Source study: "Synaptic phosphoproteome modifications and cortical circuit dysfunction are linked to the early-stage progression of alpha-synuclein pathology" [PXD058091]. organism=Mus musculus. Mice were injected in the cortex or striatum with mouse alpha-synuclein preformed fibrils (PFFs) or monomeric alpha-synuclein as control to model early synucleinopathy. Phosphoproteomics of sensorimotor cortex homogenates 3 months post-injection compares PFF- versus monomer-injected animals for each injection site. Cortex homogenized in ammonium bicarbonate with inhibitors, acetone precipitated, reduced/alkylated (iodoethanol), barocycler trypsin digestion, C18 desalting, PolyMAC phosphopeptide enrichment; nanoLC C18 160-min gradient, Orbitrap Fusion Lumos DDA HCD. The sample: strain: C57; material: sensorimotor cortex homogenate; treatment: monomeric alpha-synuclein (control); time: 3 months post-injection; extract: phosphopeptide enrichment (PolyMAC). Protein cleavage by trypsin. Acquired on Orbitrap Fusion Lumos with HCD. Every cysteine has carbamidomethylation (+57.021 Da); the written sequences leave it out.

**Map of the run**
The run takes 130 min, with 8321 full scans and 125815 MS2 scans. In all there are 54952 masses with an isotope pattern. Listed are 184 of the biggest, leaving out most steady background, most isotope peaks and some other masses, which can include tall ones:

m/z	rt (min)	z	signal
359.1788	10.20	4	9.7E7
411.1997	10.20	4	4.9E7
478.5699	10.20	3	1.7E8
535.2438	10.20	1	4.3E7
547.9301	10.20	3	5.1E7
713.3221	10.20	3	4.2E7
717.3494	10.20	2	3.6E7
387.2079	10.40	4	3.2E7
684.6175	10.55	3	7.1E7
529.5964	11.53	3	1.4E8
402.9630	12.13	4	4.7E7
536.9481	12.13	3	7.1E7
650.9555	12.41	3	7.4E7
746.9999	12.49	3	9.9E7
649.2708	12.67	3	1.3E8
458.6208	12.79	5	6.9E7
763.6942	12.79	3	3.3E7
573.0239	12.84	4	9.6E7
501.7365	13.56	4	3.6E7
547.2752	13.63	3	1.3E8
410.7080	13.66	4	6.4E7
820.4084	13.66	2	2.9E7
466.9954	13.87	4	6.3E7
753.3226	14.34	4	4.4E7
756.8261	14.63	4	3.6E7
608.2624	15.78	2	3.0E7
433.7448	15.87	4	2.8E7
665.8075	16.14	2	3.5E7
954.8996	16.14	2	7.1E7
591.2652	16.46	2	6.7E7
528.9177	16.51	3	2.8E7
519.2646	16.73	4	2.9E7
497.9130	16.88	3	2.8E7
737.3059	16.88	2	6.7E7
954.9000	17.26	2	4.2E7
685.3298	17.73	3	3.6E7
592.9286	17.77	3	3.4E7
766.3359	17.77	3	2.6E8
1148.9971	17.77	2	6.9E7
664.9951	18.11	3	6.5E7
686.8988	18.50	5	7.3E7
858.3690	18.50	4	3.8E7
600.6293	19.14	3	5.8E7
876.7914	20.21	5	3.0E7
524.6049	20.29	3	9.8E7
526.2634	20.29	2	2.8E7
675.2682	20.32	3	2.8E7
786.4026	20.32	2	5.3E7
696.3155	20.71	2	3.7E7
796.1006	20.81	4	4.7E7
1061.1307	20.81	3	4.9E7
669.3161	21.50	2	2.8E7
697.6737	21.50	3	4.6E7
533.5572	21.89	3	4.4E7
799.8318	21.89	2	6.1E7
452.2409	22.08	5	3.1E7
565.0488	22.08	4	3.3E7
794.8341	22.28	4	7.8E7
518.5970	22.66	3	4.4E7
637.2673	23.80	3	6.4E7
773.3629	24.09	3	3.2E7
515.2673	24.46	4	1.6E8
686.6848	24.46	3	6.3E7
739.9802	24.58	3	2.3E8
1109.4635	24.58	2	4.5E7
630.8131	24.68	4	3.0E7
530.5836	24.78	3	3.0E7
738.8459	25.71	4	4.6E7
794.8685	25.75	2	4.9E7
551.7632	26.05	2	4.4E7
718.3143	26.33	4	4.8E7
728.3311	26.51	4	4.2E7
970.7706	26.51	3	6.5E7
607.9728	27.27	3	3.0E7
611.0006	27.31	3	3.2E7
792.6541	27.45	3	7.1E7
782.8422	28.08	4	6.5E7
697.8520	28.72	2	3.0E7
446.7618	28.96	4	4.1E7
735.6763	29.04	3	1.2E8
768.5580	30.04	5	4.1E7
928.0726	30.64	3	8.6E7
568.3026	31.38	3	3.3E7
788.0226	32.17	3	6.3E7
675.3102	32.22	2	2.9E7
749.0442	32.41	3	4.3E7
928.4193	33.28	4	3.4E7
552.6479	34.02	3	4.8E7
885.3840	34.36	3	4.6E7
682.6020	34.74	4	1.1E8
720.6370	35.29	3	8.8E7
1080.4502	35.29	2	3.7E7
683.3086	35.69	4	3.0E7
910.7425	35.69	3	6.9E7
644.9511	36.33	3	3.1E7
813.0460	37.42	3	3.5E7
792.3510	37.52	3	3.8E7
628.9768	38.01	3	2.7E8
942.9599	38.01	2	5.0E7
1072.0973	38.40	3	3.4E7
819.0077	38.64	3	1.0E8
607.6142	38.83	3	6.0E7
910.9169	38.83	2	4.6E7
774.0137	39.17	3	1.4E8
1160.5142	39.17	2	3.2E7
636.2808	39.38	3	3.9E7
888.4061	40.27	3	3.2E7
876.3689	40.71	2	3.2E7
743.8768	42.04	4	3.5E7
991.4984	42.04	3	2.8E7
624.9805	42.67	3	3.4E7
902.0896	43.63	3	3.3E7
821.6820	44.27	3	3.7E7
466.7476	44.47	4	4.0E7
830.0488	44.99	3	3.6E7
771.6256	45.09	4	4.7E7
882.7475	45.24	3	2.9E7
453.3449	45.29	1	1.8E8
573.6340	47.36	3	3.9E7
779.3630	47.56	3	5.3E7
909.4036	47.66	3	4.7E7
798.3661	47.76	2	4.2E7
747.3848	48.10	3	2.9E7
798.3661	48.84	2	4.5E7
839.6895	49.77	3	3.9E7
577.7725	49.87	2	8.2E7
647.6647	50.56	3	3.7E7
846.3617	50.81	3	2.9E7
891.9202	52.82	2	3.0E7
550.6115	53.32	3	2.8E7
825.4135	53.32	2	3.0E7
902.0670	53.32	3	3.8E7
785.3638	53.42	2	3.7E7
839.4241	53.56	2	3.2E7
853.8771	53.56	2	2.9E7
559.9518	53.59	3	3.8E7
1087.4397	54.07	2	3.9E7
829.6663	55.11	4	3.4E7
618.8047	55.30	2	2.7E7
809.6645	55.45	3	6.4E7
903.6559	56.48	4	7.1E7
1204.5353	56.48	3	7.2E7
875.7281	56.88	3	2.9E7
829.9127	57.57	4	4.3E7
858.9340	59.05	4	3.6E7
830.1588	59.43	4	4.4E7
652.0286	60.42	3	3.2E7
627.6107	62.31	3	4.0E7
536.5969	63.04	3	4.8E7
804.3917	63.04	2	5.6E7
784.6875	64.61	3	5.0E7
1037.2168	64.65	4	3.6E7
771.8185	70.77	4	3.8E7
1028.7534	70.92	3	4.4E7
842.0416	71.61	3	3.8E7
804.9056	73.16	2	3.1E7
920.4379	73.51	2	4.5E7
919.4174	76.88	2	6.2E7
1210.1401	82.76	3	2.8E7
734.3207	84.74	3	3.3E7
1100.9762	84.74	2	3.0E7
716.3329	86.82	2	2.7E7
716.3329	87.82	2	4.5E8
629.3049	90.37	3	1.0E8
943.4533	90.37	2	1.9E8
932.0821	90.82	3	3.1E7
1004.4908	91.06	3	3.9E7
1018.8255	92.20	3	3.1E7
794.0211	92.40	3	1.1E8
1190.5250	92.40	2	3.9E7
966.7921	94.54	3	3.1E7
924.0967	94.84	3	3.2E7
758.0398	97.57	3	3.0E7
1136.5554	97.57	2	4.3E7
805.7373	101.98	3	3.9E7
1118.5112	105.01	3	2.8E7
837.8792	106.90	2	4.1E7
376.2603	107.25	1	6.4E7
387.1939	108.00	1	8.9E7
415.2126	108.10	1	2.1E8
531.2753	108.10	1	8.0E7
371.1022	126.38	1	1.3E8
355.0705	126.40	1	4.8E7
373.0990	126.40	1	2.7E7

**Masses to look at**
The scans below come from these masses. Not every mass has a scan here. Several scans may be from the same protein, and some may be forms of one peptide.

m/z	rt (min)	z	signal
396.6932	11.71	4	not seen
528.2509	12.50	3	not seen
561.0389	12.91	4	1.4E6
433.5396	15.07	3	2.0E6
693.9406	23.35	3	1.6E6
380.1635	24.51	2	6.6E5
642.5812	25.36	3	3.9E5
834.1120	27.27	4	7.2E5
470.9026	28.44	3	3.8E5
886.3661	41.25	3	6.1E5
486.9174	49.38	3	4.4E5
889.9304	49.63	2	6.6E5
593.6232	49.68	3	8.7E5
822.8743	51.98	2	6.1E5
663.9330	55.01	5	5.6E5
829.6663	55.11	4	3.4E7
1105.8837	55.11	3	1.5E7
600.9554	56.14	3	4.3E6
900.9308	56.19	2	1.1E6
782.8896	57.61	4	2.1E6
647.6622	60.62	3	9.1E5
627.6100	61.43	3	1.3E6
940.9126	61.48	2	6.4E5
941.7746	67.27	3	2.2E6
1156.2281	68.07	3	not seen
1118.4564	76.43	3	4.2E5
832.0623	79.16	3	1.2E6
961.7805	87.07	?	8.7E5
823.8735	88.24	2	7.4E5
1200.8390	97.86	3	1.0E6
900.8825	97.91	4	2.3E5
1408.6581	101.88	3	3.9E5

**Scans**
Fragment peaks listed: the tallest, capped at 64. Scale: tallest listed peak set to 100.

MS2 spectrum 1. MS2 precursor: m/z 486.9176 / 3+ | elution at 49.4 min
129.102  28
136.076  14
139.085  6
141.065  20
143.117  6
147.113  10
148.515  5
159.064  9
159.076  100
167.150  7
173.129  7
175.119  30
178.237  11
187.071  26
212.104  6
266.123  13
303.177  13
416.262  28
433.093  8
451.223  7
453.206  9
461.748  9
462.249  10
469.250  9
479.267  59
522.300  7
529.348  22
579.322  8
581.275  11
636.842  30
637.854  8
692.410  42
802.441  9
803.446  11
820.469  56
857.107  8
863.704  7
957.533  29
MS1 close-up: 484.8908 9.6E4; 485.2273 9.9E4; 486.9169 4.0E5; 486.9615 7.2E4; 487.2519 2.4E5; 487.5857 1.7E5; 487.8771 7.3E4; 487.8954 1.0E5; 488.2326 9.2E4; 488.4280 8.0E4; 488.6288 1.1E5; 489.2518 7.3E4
ID: DADSIHQYLLQR
Assignment confidence: 99%
Other candidates: nothing close
From: Puromycin-sensitive aminopeptidase (Npepps, Q11011)
Assignments:
136.076	immonium Y
159.076	a2+
175.119	y1+
187.071	b2+
266.123	int. HQ
303.177	y2+
416.262	y3+
453.206	int. DSIH
479.267	y7++
529.348	y4+
579.322	y9++
636.842	y10++
692.410	y5+
803.446	y6-NH3+
820.469	y6+
957.533	y7+

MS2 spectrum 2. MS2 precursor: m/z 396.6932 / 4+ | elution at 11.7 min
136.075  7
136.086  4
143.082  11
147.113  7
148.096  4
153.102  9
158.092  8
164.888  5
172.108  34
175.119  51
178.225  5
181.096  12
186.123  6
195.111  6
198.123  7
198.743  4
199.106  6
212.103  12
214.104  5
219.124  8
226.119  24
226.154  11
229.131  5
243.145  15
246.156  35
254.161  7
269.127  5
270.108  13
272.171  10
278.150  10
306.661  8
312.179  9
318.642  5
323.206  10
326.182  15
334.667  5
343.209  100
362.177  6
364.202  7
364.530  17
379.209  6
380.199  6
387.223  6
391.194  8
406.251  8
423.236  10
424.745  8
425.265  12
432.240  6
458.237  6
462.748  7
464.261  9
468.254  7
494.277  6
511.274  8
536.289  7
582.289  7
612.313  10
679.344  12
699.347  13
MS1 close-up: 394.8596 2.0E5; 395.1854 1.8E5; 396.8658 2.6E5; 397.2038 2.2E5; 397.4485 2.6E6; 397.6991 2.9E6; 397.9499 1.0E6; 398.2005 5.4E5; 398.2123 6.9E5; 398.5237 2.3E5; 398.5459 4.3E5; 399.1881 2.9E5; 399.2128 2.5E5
ID: EPVAQM(ox)PLM(ox)PDAPR
Assignment confidence: 90%
Other candidates: nothing close
From: Microtubule-associated serine/threonine-protein kinase 1 (Mast1, Q9R1L5)
Assignments:
158.092	y1-NH3+
172.108	y3++
175.119	y1+
199.106	a2+
254.161	y2-H2O+
272.171	y2+
278.150	y5++
326.182	y3-NH3+
343.209	y3+
458.237	y4+
679.344	y12++

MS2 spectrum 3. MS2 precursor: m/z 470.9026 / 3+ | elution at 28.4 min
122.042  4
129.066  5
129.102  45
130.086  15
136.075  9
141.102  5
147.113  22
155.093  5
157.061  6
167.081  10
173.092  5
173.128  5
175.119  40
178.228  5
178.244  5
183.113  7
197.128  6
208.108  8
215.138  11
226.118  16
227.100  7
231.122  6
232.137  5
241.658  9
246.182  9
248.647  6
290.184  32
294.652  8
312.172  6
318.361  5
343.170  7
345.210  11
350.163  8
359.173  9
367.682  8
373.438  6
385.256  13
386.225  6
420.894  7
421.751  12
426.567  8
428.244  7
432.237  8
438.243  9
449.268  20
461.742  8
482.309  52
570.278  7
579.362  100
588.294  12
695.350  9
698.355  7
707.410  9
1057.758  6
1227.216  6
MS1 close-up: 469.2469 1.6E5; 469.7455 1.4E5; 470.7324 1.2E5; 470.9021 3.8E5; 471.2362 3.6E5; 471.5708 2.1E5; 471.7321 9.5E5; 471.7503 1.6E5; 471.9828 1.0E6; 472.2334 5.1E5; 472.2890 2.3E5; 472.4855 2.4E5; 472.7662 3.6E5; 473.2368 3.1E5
ID: SS(ph)PSKHQPPPIR
Assignment confidence: 65%
Other candidates: S(ph)SPSKHQPPPIR (20%); SSPS(ph)KHQPPPIR (10%)
The doubt is over which residue is modified.
From: Dihydropyrimidinase-related protein 1 (Crmp1, P97427)
Assignments (best match):
157.061	b2-H3PO4+
175.119	y1+
226.118	int. QP
241.658	y4++
290.184	y5++
367.682	b7-H3PO4++
385.256	y3+
386.225	y10+++
438.243	p-H3PO4+++
482.309	y4+
579.362	y5+

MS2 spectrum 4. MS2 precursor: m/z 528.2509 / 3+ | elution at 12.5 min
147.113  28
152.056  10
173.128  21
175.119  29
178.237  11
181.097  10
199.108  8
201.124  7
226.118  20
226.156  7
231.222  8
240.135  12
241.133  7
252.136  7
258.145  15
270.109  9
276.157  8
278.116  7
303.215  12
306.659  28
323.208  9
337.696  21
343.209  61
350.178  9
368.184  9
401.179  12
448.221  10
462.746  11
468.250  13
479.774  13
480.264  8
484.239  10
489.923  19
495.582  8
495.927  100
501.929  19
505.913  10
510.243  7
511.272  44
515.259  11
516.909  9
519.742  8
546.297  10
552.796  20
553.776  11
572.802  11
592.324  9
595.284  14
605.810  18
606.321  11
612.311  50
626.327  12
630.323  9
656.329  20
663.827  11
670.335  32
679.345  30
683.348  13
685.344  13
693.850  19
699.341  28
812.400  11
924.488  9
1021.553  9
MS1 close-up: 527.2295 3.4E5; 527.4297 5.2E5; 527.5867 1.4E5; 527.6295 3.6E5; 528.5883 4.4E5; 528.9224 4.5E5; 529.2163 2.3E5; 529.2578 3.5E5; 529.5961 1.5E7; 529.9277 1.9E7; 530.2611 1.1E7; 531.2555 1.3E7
ID: no reliable match

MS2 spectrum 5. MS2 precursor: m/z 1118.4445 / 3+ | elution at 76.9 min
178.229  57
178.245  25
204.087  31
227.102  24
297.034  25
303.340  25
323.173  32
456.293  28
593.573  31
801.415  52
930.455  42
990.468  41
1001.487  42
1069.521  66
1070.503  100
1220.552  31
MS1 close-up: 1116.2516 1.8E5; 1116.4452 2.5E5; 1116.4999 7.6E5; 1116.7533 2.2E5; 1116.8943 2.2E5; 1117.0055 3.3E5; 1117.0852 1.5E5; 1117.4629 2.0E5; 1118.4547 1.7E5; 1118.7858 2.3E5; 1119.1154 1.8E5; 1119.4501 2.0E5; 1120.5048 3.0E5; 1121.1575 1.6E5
ID: no confident match

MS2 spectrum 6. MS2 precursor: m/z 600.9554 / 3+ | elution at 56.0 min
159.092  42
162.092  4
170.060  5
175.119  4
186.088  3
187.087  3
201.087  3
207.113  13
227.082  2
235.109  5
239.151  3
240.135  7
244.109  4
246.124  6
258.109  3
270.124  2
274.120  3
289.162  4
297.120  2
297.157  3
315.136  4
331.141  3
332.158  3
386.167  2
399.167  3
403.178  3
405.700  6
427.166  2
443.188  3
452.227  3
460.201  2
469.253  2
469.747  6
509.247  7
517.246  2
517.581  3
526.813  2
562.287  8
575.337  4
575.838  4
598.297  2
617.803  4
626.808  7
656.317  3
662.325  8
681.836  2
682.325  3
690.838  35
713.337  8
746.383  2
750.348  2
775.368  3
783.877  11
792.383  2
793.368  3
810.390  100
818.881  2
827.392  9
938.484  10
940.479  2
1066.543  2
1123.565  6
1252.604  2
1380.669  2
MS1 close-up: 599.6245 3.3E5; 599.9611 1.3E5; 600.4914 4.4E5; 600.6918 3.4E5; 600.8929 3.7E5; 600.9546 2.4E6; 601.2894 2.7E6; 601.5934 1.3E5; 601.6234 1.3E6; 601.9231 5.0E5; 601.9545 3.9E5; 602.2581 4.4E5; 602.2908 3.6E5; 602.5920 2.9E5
ID: FSWGAEGQKPGFGYGGR
Assignment confidence: 99%
Other candidates: nothing close
From: Isoform 4 of Myelin basic protein (Mbp, P04370-4) (or a close relative)
Assignments:
159.092	immonium W
175.119	y1+
186.088	int. GQ
201.087	int. AE
207.113	a2+
235.109	b2+
244.109	int. WG
246.124	int. SW-CO
258.109	int. GAE
274.120	int. SW
289.162	y3+
331.141	int. SWG
386.167	int. AEGQ
403.178	b3-H2O+
405.700	y8++
452.227	y4+
460.201	b4-H2O+
469.747	y9++
509.247	y5+
562.287	y11++
617.803	y12-H2O++
626.808	y12++
656.317	y6+
662.325	y13++
681.836	y14-H2O++
682.325	y14-NH3++
690.838	y14++
713.337	y7+
775.368	y15-NH3++
783.877	y15++
793.368	y8-NH3+
810.390	y8+
818.881	y16-NH3++
827.392	y16++
938.484	y9+
1066.543	y10+
1123.565	y11+
1252.604	y12+
1380.669	y14+

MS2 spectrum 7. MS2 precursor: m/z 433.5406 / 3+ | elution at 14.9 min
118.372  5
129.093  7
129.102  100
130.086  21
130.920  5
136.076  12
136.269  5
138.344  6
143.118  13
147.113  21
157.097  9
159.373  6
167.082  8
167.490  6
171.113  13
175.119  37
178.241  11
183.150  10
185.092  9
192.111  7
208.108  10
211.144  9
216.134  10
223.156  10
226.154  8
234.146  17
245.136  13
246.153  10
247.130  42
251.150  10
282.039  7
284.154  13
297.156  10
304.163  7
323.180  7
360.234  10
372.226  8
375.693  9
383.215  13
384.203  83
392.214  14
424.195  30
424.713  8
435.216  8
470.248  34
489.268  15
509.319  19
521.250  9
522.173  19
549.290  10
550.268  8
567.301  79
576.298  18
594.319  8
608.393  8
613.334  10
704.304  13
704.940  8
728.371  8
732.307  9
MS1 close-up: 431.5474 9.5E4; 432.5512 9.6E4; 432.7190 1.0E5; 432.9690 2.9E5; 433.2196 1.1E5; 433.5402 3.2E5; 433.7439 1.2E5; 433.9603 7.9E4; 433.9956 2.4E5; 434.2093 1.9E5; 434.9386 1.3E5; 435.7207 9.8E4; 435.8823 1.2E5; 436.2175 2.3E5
ID: (pyro)-QSRS(ph)PLPSHAR
Assignment confidence: 75%
Other candidates: (pyro)-QS(ph)RSPLPSHAR (20%)
The doubt is over which residue is modified.
From: Isoform 4 of Myelin basic protein (Mbp, P04370-4)
Assignments (best match):
175.119	y1+
192.111	y3++
246.153	y2+
284.154	y5++
383.215	y3+
424.195	b4-H3PO4+
470.248	y4+
521.250	b5-H3PO4+
522.173	b4+
549.290	y5-H2O+
550.268	y5-NH3+
567.301	y5+
732.307	b6+

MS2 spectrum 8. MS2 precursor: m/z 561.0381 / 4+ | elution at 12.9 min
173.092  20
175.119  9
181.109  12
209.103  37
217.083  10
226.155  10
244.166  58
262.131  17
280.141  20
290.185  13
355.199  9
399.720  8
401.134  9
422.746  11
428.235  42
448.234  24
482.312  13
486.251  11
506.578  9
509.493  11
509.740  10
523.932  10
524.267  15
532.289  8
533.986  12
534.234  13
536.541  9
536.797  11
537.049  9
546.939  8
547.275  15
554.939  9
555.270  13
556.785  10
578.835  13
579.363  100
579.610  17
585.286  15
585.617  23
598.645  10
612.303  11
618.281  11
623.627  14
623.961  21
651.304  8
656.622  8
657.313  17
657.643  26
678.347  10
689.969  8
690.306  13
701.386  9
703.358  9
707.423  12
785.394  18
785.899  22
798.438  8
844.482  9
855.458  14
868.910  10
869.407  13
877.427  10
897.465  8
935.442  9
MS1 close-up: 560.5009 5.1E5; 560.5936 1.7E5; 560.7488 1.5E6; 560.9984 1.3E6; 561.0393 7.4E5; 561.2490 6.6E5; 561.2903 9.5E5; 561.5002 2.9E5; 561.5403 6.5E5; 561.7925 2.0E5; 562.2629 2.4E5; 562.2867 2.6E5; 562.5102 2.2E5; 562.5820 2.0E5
ID: HAAPAPSAKSS(ph)PSKHQPPPIR
Assignment confidence: 70%
Other candidates: HAAPAPSAKS(ph)SPSKHQPPPIR (25%)
The doubt is over which residue is modified.
From: Dihydropyrimidinase-related protein 1 (Crmp1, P97427)
Assignments (best match):
175.119	y1+
181.109	a2+
209.103	b2+
262.131	b3-H2O+
280.141	b3+
290.185	y5++
422.746	y7++
448.234	b5+
482.312	y4+
534.234	b11-H2O++
536.541	p-H3PO4++++
536.797	p-H3PO4++++ iso1
537.049	p-H3PO4++++ iso2
554.939	b16+++
555.270	b16+++ iso1
556.785	p-NH3++++
578.835	y10++
579.363	y5+
598.645	y16+++
678.347	y19+++
703.358	b8+
707.423	y6+
844.482	y7+
897.465	y16++

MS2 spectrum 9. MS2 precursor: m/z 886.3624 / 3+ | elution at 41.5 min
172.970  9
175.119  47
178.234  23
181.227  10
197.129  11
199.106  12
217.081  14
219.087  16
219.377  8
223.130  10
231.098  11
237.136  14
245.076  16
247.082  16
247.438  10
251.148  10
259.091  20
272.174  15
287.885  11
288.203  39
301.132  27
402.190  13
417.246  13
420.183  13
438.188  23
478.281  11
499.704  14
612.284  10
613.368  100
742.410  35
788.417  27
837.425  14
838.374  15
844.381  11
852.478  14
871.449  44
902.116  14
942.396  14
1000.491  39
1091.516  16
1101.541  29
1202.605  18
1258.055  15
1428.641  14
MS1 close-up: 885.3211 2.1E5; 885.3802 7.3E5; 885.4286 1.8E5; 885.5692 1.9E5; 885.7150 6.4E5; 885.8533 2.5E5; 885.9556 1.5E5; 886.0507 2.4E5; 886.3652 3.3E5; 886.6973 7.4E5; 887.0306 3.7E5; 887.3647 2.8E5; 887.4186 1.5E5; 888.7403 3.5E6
ID: YHHVNS(ph)YDEDDTTEEEPVEIR
Assignment confidence: 90%
Other candidates: YHHVNSY(ph)DEDDTTEEEPVEIR (10%)
The doubt is over which residue is modified.
From: Microtubule-associated serine/threonine-protein kinase 1 (Mast1, Q9R1L5)
Assignments (best match):
175.119	y1+
197.129	int. PV
217.081	int. DT
231.098	int. TE
237.136	int. HV
245.076	int. DE
259.091	int. EE
288.203	y2+
301.132	b2+
417.246	y3+
420.183	b3-H2O+
438.188	b3+
499.704	b8-H3PO4++
613.368	y5+
742.410	y6+
871.449	y7+
1000.491	y8+
1101.541	y9+
1202.605	y10+

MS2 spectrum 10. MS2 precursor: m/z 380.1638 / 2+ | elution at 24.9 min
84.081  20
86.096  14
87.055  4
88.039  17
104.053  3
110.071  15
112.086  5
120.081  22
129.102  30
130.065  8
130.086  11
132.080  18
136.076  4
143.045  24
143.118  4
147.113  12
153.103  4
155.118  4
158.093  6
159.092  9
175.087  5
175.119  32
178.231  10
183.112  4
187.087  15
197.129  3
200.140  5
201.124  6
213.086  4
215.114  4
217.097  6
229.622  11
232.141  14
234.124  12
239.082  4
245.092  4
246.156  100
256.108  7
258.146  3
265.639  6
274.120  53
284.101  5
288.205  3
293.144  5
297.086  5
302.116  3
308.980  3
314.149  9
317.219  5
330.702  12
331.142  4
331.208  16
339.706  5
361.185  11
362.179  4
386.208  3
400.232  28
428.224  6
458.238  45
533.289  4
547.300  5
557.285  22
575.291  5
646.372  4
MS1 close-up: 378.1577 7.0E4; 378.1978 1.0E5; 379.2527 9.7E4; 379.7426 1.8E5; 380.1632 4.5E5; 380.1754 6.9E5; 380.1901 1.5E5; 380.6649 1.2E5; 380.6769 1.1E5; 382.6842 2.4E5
ID: unknown

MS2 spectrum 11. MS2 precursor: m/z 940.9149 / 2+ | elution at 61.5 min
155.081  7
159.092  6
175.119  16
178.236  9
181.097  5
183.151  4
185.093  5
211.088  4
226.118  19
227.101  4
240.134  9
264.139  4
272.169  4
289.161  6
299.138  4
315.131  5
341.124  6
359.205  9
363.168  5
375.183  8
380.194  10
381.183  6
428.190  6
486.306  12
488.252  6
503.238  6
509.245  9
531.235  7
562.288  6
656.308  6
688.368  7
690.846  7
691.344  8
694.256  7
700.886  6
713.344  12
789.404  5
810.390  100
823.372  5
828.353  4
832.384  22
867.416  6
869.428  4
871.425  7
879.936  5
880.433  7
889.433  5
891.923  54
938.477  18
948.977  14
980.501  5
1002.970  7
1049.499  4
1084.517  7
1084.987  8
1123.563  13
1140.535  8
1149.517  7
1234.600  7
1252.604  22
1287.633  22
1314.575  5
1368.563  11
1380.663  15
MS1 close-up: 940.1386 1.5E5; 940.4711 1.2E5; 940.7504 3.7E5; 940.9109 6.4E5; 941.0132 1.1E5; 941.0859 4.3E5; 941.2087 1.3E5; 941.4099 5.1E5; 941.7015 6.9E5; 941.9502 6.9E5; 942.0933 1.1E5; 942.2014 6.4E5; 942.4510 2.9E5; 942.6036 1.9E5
Relative to scan 6, this peptide measures about 79.97 Da heavier. The peaks in common include that scan's y6+, y7+, y8+, y9+, y11+, y11++, y12+ and y14+.
ID: FS(ph)WGAEGQKPGFGYGGR
Assignment confidence: 99%
Other candidates: nothing close
From: Isoform 4 of Myelin basic protein (Mbp, P04370-4) (or a close relative)
Assignments:
155.081	int. PG
159.092	immonium W
175.119	y1+
289.161	y3+
315.131	int. EGQ
509.245	y5+
531.235	b5-H3PO4+
562.288	y11++
656.308	y6+
713.344	y7+
810.390	y8+
891.923	p-H3PO4++
938.477	y9+
1123.563	y11+
1234.600	y12-H2O+
1252.604	y12+
1380.663	y14+

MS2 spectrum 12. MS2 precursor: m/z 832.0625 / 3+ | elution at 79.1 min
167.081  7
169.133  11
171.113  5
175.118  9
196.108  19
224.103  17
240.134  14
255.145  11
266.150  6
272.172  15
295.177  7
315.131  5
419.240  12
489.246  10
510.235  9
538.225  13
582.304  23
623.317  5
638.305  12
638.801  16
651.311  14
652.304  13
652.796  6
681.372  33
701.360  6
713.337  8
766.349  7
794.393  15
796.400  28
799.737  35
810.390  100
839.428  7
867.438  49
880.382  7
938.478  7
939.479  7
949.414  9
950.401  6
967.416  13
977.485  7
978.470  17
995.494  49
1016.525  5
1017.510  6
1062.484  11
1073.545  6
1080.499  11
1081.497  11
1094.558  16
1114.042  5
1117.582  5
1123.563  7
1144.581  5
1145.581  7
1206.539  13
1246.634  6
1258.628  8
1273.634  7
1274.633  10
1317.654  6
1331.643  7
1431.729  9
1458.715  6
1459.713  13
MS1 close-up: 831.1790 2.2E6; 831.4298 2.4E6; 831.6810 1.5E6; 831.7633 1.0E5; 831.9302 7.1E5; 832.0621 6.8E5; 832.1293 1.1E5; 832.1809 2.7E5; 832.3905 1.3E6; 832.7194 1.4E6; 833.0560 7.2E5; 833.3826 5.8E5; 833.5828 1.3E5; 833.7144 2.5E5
ID: GLS(ph)LSRFSWGAEGQKPGFGYGGR
Assignment confidence: 35%
Other candidates: GLSLSRFS(ph)WGAEGQKPGFGYGGR (35%); GLSLS(ph)RFSWGAEGQKPGFGYGGR (25%)
The doubt is over which residue is modified.
From: Isoform 4 of Myelin basic protein (Mbp, P04370-4) (or a close relative)
Assignments (best match):
171.113	b2+
175.118	y1+
240.134	b3-H3PO4+
315.131	int. EGQ
510.235	a5+
538.225	b5+
713.337	y7+
810.390	y8+
938.478	y9+
939.479	y9+ iso1
1016.525	b9-H3PO4+
1073.545	b10-H3PO4+
1123.563	y11+
1144.581	b11-H3PO4+
1145.581	b11-H3PO4+ iso1
1273.634	b12-H3PO4+
1274.633	b12-H3PO4+ iso1
1458.715	b14-H3PO4+

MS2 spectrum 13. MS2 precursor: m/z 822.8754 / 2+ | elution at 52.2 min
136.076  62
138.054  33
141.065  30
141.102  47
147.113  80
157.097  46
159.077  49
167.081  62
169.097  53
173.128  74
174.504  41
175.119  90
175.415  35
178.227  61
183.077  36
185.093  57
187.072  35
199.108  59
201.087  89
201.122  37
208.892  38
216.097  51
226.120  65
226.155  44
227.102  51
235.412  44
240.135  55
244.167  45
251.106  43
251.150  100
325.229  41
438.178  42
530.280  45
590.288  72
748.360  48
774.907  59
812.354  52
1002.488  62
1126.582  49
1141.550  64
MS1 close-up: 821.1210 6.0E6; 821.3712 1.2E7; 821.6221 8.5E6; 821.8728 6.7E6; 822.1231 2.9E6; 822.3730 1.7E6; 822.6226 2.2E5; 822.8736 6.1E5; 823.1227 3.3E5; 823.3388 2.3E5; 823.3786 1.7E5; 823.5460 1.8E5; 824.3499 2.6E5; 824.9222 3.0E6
ID: unknown

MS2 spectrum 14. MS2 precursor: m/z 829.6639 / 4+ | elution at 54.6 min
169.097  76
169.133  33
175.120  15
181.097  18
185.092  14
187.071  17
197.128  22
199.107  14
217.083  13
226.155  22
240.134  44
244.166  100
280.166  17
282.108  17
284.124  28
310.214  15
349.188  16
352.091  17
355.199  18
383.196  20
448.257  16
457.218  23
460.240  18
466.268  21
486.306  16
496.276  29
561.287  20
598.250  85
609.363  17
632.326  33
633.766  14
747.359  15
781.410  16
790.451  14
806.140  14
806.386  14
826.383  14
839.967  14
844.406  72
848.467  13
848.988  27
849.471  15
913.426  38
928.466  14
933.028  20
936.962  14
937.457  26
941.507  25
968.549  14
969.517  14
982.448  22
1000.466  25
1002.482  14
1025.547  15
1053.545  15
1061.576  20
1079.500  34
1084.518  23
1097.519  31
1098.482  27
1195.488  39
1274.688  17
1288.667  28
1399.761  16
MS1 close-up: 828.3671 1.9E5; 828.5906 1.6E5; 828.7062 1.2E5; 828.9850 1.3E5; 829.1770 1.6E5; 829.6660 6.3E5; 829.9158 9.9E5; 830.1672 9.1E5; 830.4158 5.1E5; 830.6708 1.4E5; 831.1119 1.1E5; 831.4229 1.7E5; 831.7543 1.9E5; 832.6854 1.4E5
ID: ADPVLLNNHSNLKPAPTVPAAPSS(ph)PDATSEPK
Assignment confidence: 98%
Other candidates: nothing close
From: Cell cycle exit and neuronal differentiation protein 1 (Cend1, Q9JKC6)
Assignments:
169.097	int. PA
169.133	int. PV-CO
181.097	int. PT-H2O
185.092	int. PS
187.071	b2+
197.128	int. PV
199.107	int. PT
217.083	int. SE
226.155	y2-H2O+
240.134	int. PAA
244.166	y2+
284.124	b3+
310.214	int. PVL
352.091	int. PSS(ph)
355.199	y3-H2O+
383.196	b4+
457.218	y9-H3PO4++
460.240	y4+
466.268	int. PAPTV
496.276	b5+
561.287	y5+
598.250	y11++
609.363	b6+
632.326	y6+
633.766	y12++
747.359	y7+
844.406	y8+
913.426	y9-H3PO4+
941.507	b18++
1000.466	y10-H3PO4+
1097.519	y11-H3PO4+
1195.488	y11+
1288.667	b12+

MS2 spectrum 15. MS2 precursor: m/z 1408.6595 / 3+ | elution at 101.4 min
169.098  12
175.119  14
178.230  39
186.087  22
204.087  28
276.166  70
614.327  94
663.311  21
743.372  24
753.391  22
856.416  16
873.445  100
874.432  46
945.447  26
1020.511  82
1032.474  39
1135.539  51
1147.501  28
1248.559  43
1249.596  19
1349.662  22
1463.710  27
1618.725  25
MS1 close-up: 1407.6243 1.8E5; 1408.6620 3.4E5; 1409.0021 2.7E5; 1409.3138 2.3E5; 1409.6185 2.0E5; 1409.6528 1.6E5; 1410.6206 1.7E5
ID: NAGFTSALLES(ph)PQRGSESSELEFLENTLDFPLSQGDTR picked at isotope +1
Assignment confidence: 30%
Other candidates: NAGFTSALLESPQRGSES(ph)SELEFLENTLDFPLSQGDTR picked at isotope +1 (5%); NAGFTSALLESPQRGSESS(ph)ELEFLENTLDFPLSQGDTR picked at isotope +1 (5%); NAGFTSALLESPQRGS(ph)ESSELEFLENTLDFPLSQGDTR picked at isotope +1 (5%)
The doubt is over which residue is modified.
From: Serine/threonine-protein kinase LMTK2 (Lmtk2, Q3TYD6), if the peptide is right
Assignments (best match):
175.119	y1+
186.087	b2+
276.166	y2+
663.311	y6+
856.416	y8-NH3+
873.445	y8+
1020.511	y9+
1135.539	y10+
1349.662	y12+
1463.710	y13+

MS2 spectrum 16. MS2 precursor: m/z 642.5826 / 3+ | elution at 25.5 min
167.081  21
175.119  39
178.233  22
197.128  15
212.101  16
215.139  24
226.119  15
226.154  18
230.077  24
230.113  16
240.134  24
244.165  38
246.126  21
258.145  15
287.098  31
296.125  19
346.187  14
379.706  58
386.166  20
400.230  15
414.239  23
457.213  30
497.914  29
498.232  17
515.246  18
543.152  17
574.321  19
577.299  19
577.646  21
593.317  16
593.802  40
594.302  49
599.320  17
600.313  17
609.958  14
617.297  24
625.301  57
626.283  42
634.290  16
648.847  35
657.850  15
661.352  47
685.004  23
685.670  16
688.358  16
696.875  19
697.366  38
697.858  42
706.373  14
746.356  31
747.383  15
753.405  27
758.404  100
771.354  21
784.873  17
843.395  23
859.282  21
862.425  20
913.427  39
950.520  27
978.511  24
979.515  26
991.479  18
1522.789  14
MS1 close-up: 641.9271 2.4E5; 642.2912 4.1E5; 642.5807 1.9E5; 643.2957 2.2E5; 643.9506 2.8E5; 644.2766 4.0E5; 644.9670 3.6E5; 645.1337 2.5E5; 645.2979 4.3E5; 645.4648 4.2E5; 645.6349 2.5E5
ID: TQS(ph)SS(ph)CEDLPSTTQPK
Assignment confidence: 40%
Other candidates: TQSS(ph)S(ph)CEDLPSTTQPK (25%); T(ph)QSSS(ph)CEDLPSTTQPK (15%); TQS(ph)S(ph)SCEDLPSTTQPK (5%)
The doubt is over which residue is modified.
From: Isoform 3 of Peripheral plasma membrane protein CASK (Cask, O70589-3)
Assignments (best match):
212.101	b2-H2O+
226.154	y2-H2O+
230.113	b2+
244.165	y2+
379.706	y7++
386.166	b4-H3PO4+
574.321	y5+
661.352	y6+
758.404	y7+

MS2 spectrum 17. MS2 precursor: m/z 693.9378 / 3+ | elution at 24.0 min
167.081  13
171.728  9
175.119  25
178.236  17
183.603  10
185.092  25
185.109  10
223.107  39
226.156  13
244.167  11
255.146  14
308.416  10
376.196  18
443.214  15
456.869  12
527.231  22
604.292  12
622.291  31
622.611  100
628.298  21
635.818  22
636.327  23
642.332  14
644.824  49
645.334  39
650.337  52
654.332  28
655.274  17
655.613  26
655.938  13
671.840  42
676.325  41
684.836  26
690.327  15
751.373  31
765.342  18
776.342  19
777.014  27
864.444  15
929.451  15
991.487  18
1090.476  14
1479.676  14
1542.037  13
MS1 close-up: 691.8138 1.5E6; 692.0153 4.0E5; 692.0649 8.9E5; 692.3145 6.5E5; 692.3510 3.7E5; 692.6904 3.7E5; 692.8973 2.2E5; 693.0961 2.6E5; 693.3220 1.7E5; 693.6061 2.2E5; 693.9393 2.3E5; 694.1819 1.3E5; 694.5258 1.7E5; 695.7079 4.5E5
ID: unassigned

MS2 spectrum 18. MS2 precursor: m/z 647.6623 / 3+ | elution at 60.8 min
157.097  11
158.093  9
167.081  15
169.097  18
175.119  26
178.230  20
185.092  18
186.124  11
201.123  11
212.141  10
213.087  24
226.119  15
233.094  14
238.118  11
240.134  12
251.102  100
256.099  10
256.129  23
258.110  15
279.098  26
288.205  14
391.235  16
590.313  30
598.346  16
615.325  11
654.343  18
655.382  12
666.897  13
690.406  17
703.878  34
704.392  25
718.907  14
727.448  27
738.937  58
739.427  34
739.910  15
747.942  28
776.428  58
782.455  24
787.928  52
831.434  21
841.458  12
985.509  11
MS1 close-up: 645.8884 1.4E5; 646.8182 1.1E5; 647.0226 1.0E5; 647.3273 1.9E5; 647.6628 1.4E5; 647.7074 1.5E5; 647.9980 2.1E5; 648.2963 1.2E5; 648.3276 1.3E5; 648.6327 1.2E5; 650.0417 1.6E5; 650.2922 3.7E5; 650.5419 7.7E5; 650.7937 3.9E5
ID: DYSPAVSGLRS(ph)PITIQR picked at isotope +1
Assignment confidence: 75%
Other candidates: DYSPAVS(ph)GLRSPITIQR picked at isotope +1 (15%)
The doubt is over which residue is modified.
From: Microtubule-associated serine/threonine-protein kinase 1 (Mast1, Q9R1L5)
Assignments (best match):
157.097	int. SP-CO
158.093	y1-NH3+
167.081	int. SP-H2O
169.097	int. PA
175.119	y1+
185.092	int. SP
238.118	int. SPA-H2O
251.102	a2+
256.129	int. SPA
279.098	b2+
654.343	y11++
690.406	y13-H3PO4++
703.878	y12++
727.448	y6+
738.937	y14-H3PO4++
782.455	y15-H3PO4++
787.928	y14++
831.434	y15++

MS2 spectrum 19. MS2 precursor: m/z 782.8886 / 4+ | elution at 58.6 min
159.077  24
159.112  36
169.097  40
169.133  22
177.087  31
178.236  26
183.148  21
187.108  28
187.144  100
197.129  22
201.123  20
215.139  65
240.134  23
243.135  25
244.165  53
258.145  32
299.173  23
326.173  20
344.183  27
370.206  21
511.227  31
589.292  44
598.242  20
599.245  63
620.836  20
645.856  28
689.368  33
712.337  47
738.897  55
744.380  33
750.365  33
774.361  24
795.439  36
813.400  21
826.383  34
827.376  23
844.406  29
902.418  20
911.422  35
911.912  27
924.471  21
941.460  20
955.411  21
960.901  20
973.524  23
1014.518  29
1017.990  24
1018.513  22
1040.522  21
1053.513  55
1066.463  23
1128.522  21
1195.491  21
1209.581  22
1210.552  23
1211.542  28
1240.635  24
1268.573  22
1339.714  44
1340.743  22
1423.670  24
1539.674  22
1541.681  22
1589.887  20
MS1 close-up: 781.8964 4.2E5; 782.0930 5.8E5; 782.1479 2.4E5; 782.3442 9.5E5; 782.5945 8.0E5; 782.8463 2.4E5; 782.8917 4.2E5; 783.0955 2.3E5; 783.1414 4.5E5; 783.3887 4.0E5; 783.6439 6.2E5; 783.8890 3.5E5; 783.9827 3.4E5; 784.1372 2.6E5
ID: VSIQSRPGSSQLVHIPEETQENISTS(ph)PK
Assignment confidence: 80%
Other candidates: VSIQSRPGSSQLVHIPEETQENIS(ph)TSPK (5%)
The doubt is over which residue is modified.
From: Phospholipid phosphatase-related protein type 4 (Plppr4, Q7TME0)
Assignments (best match):
159.112	a2+
169.097	b2-H2O+
187.108	b2+
244.165	y2+
599.245	y5+
620.836	b12++
712.337	y6+
738.897	b14++
795.439	b15++
826.383	y7+
955.411	y8+
1014.518	b19-H2O++
1066.463	y9-NH3+
1339.714	b13+
1539.674	y13+
1589.887	b15+

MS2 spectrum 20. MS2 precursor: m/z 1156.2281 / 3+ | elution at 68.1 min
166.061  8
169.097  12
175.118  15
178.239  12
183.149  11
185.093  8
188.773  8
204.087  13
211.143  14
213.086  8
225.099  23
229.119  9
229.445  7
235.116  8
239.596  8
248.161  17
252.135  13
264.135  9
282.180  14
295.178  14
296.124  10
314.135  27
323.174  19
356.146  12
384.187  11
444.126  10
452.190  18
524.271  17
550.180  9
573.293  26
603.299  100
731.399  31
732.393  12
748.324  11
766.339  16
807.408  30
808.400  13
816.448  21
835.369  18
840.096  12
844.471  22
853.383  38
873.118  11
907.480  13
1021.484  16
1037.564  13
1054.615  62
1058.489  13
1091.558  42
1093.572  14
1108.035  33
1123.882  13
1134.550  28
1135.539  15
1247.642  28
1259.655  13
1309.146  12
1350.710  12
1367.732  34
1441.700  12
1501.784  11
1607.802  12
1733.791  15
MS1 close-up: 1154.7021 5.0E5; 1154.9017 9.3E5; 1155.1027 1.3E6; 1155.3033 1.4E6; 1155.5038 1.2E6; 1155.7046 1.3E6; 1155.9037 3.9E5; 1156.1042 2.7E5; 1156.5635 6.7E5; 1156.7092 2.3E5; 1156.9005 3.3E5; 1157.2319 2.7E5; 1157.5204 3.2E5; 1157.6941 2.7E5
ID: HSGTSPQASPALLTEEGS(ph)PTAPTDPILKPEETK
Assignment confidence: 75%
Other candidates: HSGTSPQASPALLTEEGSPT(ph)APTDPILKPEETK (10%); HSGTSPQASPALLT(ph)EEGSPTAPTDPILKPEETK (5%)
The doubt is over which residue is modified.
From: Serine/threonine-protein kinase LMTK2 (Lmtk2, Q3TYD6)
Assignments (best match):
169.097	int. PA
183.149	int. PI-CO
185.093	int. SP
211.143	int. PI
213.086	int. DP
225.099	b2+
248.161	y2+
282.180	int. PAL
296.124	int. PTD-H2O
314.135	int. PTD
356.146	int. PEE
384.187	int. SPQA
452.190	b5-H2O+
524.271	int. PTDPI
603.299	y5+
731.399	y6+
748.324	b8-H2O+
766.339	b8+
835.369	b9-H2O+
844.471	y7+
853.383	b9+
1021.484	b11+
1054.615	y9+
1134.550	b12+
1247.642	b13+
1350.710	y12-NH3+
1367.732	y12+
1441.700	y27-H2O++

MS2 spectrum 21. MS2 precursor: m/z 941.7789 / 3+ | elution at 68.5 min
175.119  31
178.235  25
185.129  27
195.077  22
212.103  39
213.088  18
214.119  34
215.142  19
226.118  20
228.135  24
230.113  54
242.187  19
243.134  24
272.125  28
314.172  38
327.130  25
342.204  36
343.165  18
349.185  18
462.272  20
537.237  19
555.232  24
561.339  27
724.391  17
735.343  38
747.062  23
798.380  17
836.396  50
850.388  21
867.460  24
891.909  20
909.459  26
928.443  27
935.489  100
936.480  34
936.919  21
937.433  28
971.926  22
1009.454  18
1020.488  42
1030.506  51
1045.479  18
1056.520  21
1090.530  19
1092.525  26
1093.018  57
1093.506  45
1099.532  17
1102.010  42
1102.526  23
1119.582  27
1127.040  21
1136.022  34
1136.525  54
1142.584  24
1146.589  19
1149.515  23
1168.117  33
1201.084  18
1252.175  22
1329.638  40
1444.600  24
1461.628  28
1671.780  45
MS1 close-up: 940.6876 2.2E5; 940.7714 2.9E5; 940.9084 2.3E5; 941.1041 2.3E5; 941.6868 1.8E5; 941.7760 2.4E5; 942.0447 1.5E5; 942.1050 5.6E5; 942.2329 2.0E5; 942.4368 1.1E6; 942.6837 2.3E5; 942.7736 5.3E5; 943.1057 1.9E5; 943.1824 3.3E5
ID: unidentified

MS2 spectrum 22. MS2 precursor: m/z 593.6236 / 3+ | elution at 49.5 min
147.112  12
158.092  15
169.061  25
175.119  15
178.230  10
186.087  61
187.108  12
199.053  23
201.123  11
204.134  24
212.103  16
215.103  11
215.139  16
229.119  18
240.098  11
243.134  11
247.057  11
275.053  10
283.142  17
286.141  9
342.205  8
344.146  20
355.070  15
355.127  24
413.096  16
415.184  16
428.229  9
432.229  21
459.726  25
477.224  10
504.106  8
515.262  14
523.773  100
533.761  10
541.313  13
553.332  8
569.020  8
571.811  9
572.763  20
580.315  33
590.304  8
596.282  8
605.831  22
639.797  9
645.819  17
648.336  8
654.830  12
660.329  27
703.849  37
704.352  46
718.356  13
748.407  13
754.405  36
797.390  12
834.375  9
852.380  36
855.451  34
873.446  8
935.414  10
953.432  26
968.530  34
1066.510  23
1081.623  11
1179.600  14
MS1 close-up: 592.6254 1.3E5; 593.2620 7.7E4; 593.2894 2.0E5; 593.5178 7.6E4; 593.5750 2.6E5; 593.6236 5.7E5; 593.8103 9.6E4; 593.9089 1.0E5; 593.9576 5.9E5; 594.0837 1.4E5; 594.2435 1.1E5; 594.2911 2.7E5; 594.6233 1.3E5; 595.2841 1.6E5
ID: ANADVEIITPRS(ph)PMGK
Assignment confidence: 99%
Other candidates: nothing close
From: Phospholipid phosphatase-related protein type 4 (Plppr4, Q7TME0)
Assignments:
147.112	y1+
158.092	a2+
169.061	b2-NH3+
186.087	b2+
187.108	y2-NH3+
201.123	int. VE-CO
204.134	y2+
215.103	int. DV
215.139	int. IT
229.119	int. VE
240.098	b3-NH3+
243.134	int. EI
286.141	int. ADV
342.205	int. VEI
344.146	int. DVE
355.127	b4-NH3+
415.184	int. ADVE
428.229	y8-H3PO4++
432.229	y4+
477.224	y8++
533.761	y9++
541.313	y10-H3PO4++
590.304	y10++
605.831	y11-H3PO4++
645.819	y11-H2O++
654.830	y11++
704.352	y12++
748.407	y14-H3PO4++
754.405	y7-H3PO4+
797.390	y14++
834.375	y7-H2O+
852.380	y7+
855.451	y8-H3PO4+
935.414	y8-H2O+
953.432	y8+
968.530	y9-H3PO4+
1066.510	y9+
1081.623	y10-H3PO4+
1179.600	y10+

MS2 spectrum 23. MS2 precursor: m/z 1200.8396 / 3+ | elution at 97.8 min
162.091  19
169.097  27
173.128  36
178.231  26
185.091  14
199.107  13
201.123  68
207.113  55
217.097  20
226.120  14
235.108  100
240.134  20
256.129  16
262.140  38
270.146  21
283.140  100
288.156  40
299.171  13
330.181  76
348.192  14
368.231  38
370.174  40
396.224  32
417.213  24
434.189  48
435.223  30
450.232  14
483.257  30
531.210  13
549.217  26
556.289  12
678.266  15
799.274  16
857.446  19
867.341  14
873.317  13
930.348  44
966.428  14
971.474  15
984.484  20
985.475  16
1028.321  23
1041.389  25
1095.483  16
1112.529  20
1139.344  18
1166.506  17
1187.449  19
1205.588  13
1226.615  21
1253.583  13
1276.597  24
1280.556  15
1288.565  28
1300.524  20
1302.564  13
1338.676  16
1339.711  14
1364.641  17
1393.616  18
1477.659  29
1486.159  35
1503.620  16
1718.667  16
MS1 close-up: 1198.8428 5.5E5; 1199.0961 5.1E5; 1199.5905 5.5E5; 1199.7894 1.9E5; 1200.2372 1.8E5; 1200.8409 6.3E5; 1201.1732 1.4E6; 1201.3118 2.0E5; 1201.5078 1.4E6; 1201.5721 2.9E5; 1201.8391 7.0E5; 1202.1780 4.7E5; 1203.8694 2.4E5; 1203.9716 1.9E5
ID: FSISPANIASFSLTHLTDSDIEQGGS(ph)S(ph)EDGDKD
Assignment confidence: 85%
Other candidates: nothing close
From: Serine/threonine-protein kinase LMTK2 (Lmtk2, Q3TYD6)
Assignments:
207.113	a2+
217.097	b2-H2O+
235.108	b2+
256.129	int. SPA
262.140	y2+
270.146	int. SIS-H2O
283.140	int. PAN
288.156	int. SIS
299.171	int. ANI
330.181	b3-H2O+
348.192	b3+
370.174	int. SPAN
396.224	int. PANI
417.213	b4-H2O+
434.189	y4+
435.223	b4+
531.210	y5-H2O+
549.217	y5+
678.266	y6+
971.474	b10-NH3+
1028.321	y10-H3PO4+
1205.588	b12-NH3+
1477.659	b28-H3PO4++

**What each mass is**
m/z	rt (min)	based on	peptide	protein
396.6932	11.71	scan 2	EPVAQM(ox)PLM(ox)PDAPR	Mast1
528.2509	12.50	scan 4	no label	-
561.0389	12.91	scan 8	HAAPAPSAKSS(ph)PSKHQPPPIR (site uncertain)	Crmp1
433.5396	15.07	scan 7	(pyro)-QSRS(ph)PLPSHAR (site uncertain)	Mbp
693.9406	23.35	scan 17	no label	-
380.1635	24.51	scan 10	no label	-
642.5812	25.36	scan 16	TQS(ph)SS(ph)CEDLPSTTQPK (site uncertain)	Cask
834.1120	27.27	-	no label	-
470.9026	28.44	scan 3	SS(ph)PSKHQPPPIR (site uncertain)	Crmp1
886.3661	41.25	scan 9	YHHVNS(ph)YDEDDTTEEEPVEIR (site uncertain)	Mast1
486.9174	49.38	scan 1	DADSIHQYLLQR	Npepps
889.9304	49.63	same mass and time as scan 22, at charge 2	ANADVEIITPRS(ph)PMGK	Plppr4
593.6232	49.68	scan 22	ANADVEIITPRS(ph)PMGK	Plppr4
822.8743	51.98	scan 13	no label	-
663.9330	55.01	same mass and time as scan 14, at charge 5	ADPVLLNNHSNLKPAPTVPAAPSS(ph)PDATSEPK	Cend1
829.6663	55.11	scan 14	ADPVLLNNHSNLKPAPTVPAAPSS(ph)PDATSEPK	Cend1
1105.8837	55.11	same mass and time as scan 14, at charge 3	ADPVLLNNHSNLKPAPTVPAAPSS(ph)PDATSEPK	Cend1
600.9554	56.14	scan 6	FSWGAEGQKPGFGYGGR	Mbp (or a close relative)
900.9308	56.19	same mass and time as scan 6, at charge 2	FSWGAEGQKPGFGYGGR	Mbp (or a close relative)
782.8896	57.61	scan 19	VSIQSRPGSSQLVHIPEETQENISTS(ph)PK (site uncertain)	Plppr4
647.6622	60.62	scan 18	DYSPAVSGLRS(ph)PITIQR picked at isotope +1 (site uncertain)	Mast1
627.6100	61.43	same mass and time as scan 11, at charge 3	FS(ph)WGAEGQKPGFGYGGR	Mbp (or a close relative)
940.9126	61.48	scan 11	FS(ph)WGAEGQKPGFGYGGR	Mbp (or a close relative)
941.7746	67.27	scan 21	no label	-
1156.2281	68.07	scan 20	HSGTSPQASPALLTEEGS(ph)PTAPTDPILKPEETK (site uncertain)	Lmtk2
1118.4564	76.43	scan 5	no label	-
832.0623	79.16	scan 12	GLS(ph)LSRFSWGAEGQKPGFGYGGR (site uncertain)	Mbp (or a close relative)
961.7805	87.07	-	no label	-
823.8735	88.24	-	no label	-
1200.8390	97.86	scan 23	FSISPANIASFSLTHLTDSDIEQGGS(ph)S(ph)EDGDKD	Lmtk2
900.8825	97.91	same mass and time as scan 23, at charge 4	FSISPANIASFSLTHLTDSDIEQGGS(ph)S(ph)EDGDKD	Lmtk2
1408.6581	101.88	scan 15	NAGFTSALLES(ph)PQRGSESSELEFLENTLDFPLSQGDTR picked at isotope +1 (only a guess)	Lmtk2, if the peptide is right

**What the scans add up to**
- Scans 2, 9 and 18: 3 peptides of Microtubule-associated serine/threonine-protein kinase 1 (Mast1, Q9R1L5). These scans cover residues 684-704, 958-974 and 1463-1476 of its 1570 residues.
- Scans 3 and 8: 2 peptides of Dihydropyrimidinase-related protein 1 (Crmp1, P97427). These scans cover residues 512-532 of its 572 residues.
- Scans 6, 7, 11 and 12: 3 peptides of Isoform 4 of Myelin basic protein (Mbp, P04370-4). These scans cover residues 63-73 and 132-154 of its 195 residues. 2 of the peptides could also come from a close relative.
- Scans 19 and 22: 2 peptides of Phospholipid phosphatase-related protein type 4 (Plppr4, Q7TME0). These scans cover residues 393-408 and 524-551 of its 766 residues.
- Scans 20 and 23: 2 peptides of Serine/threonine-protein kinase LMTK2 (Lmtk2, Q3TYD6). These scans cover residues 780-812 and 1439-1471 of its 1471 residues. Scan 15 may belong here too.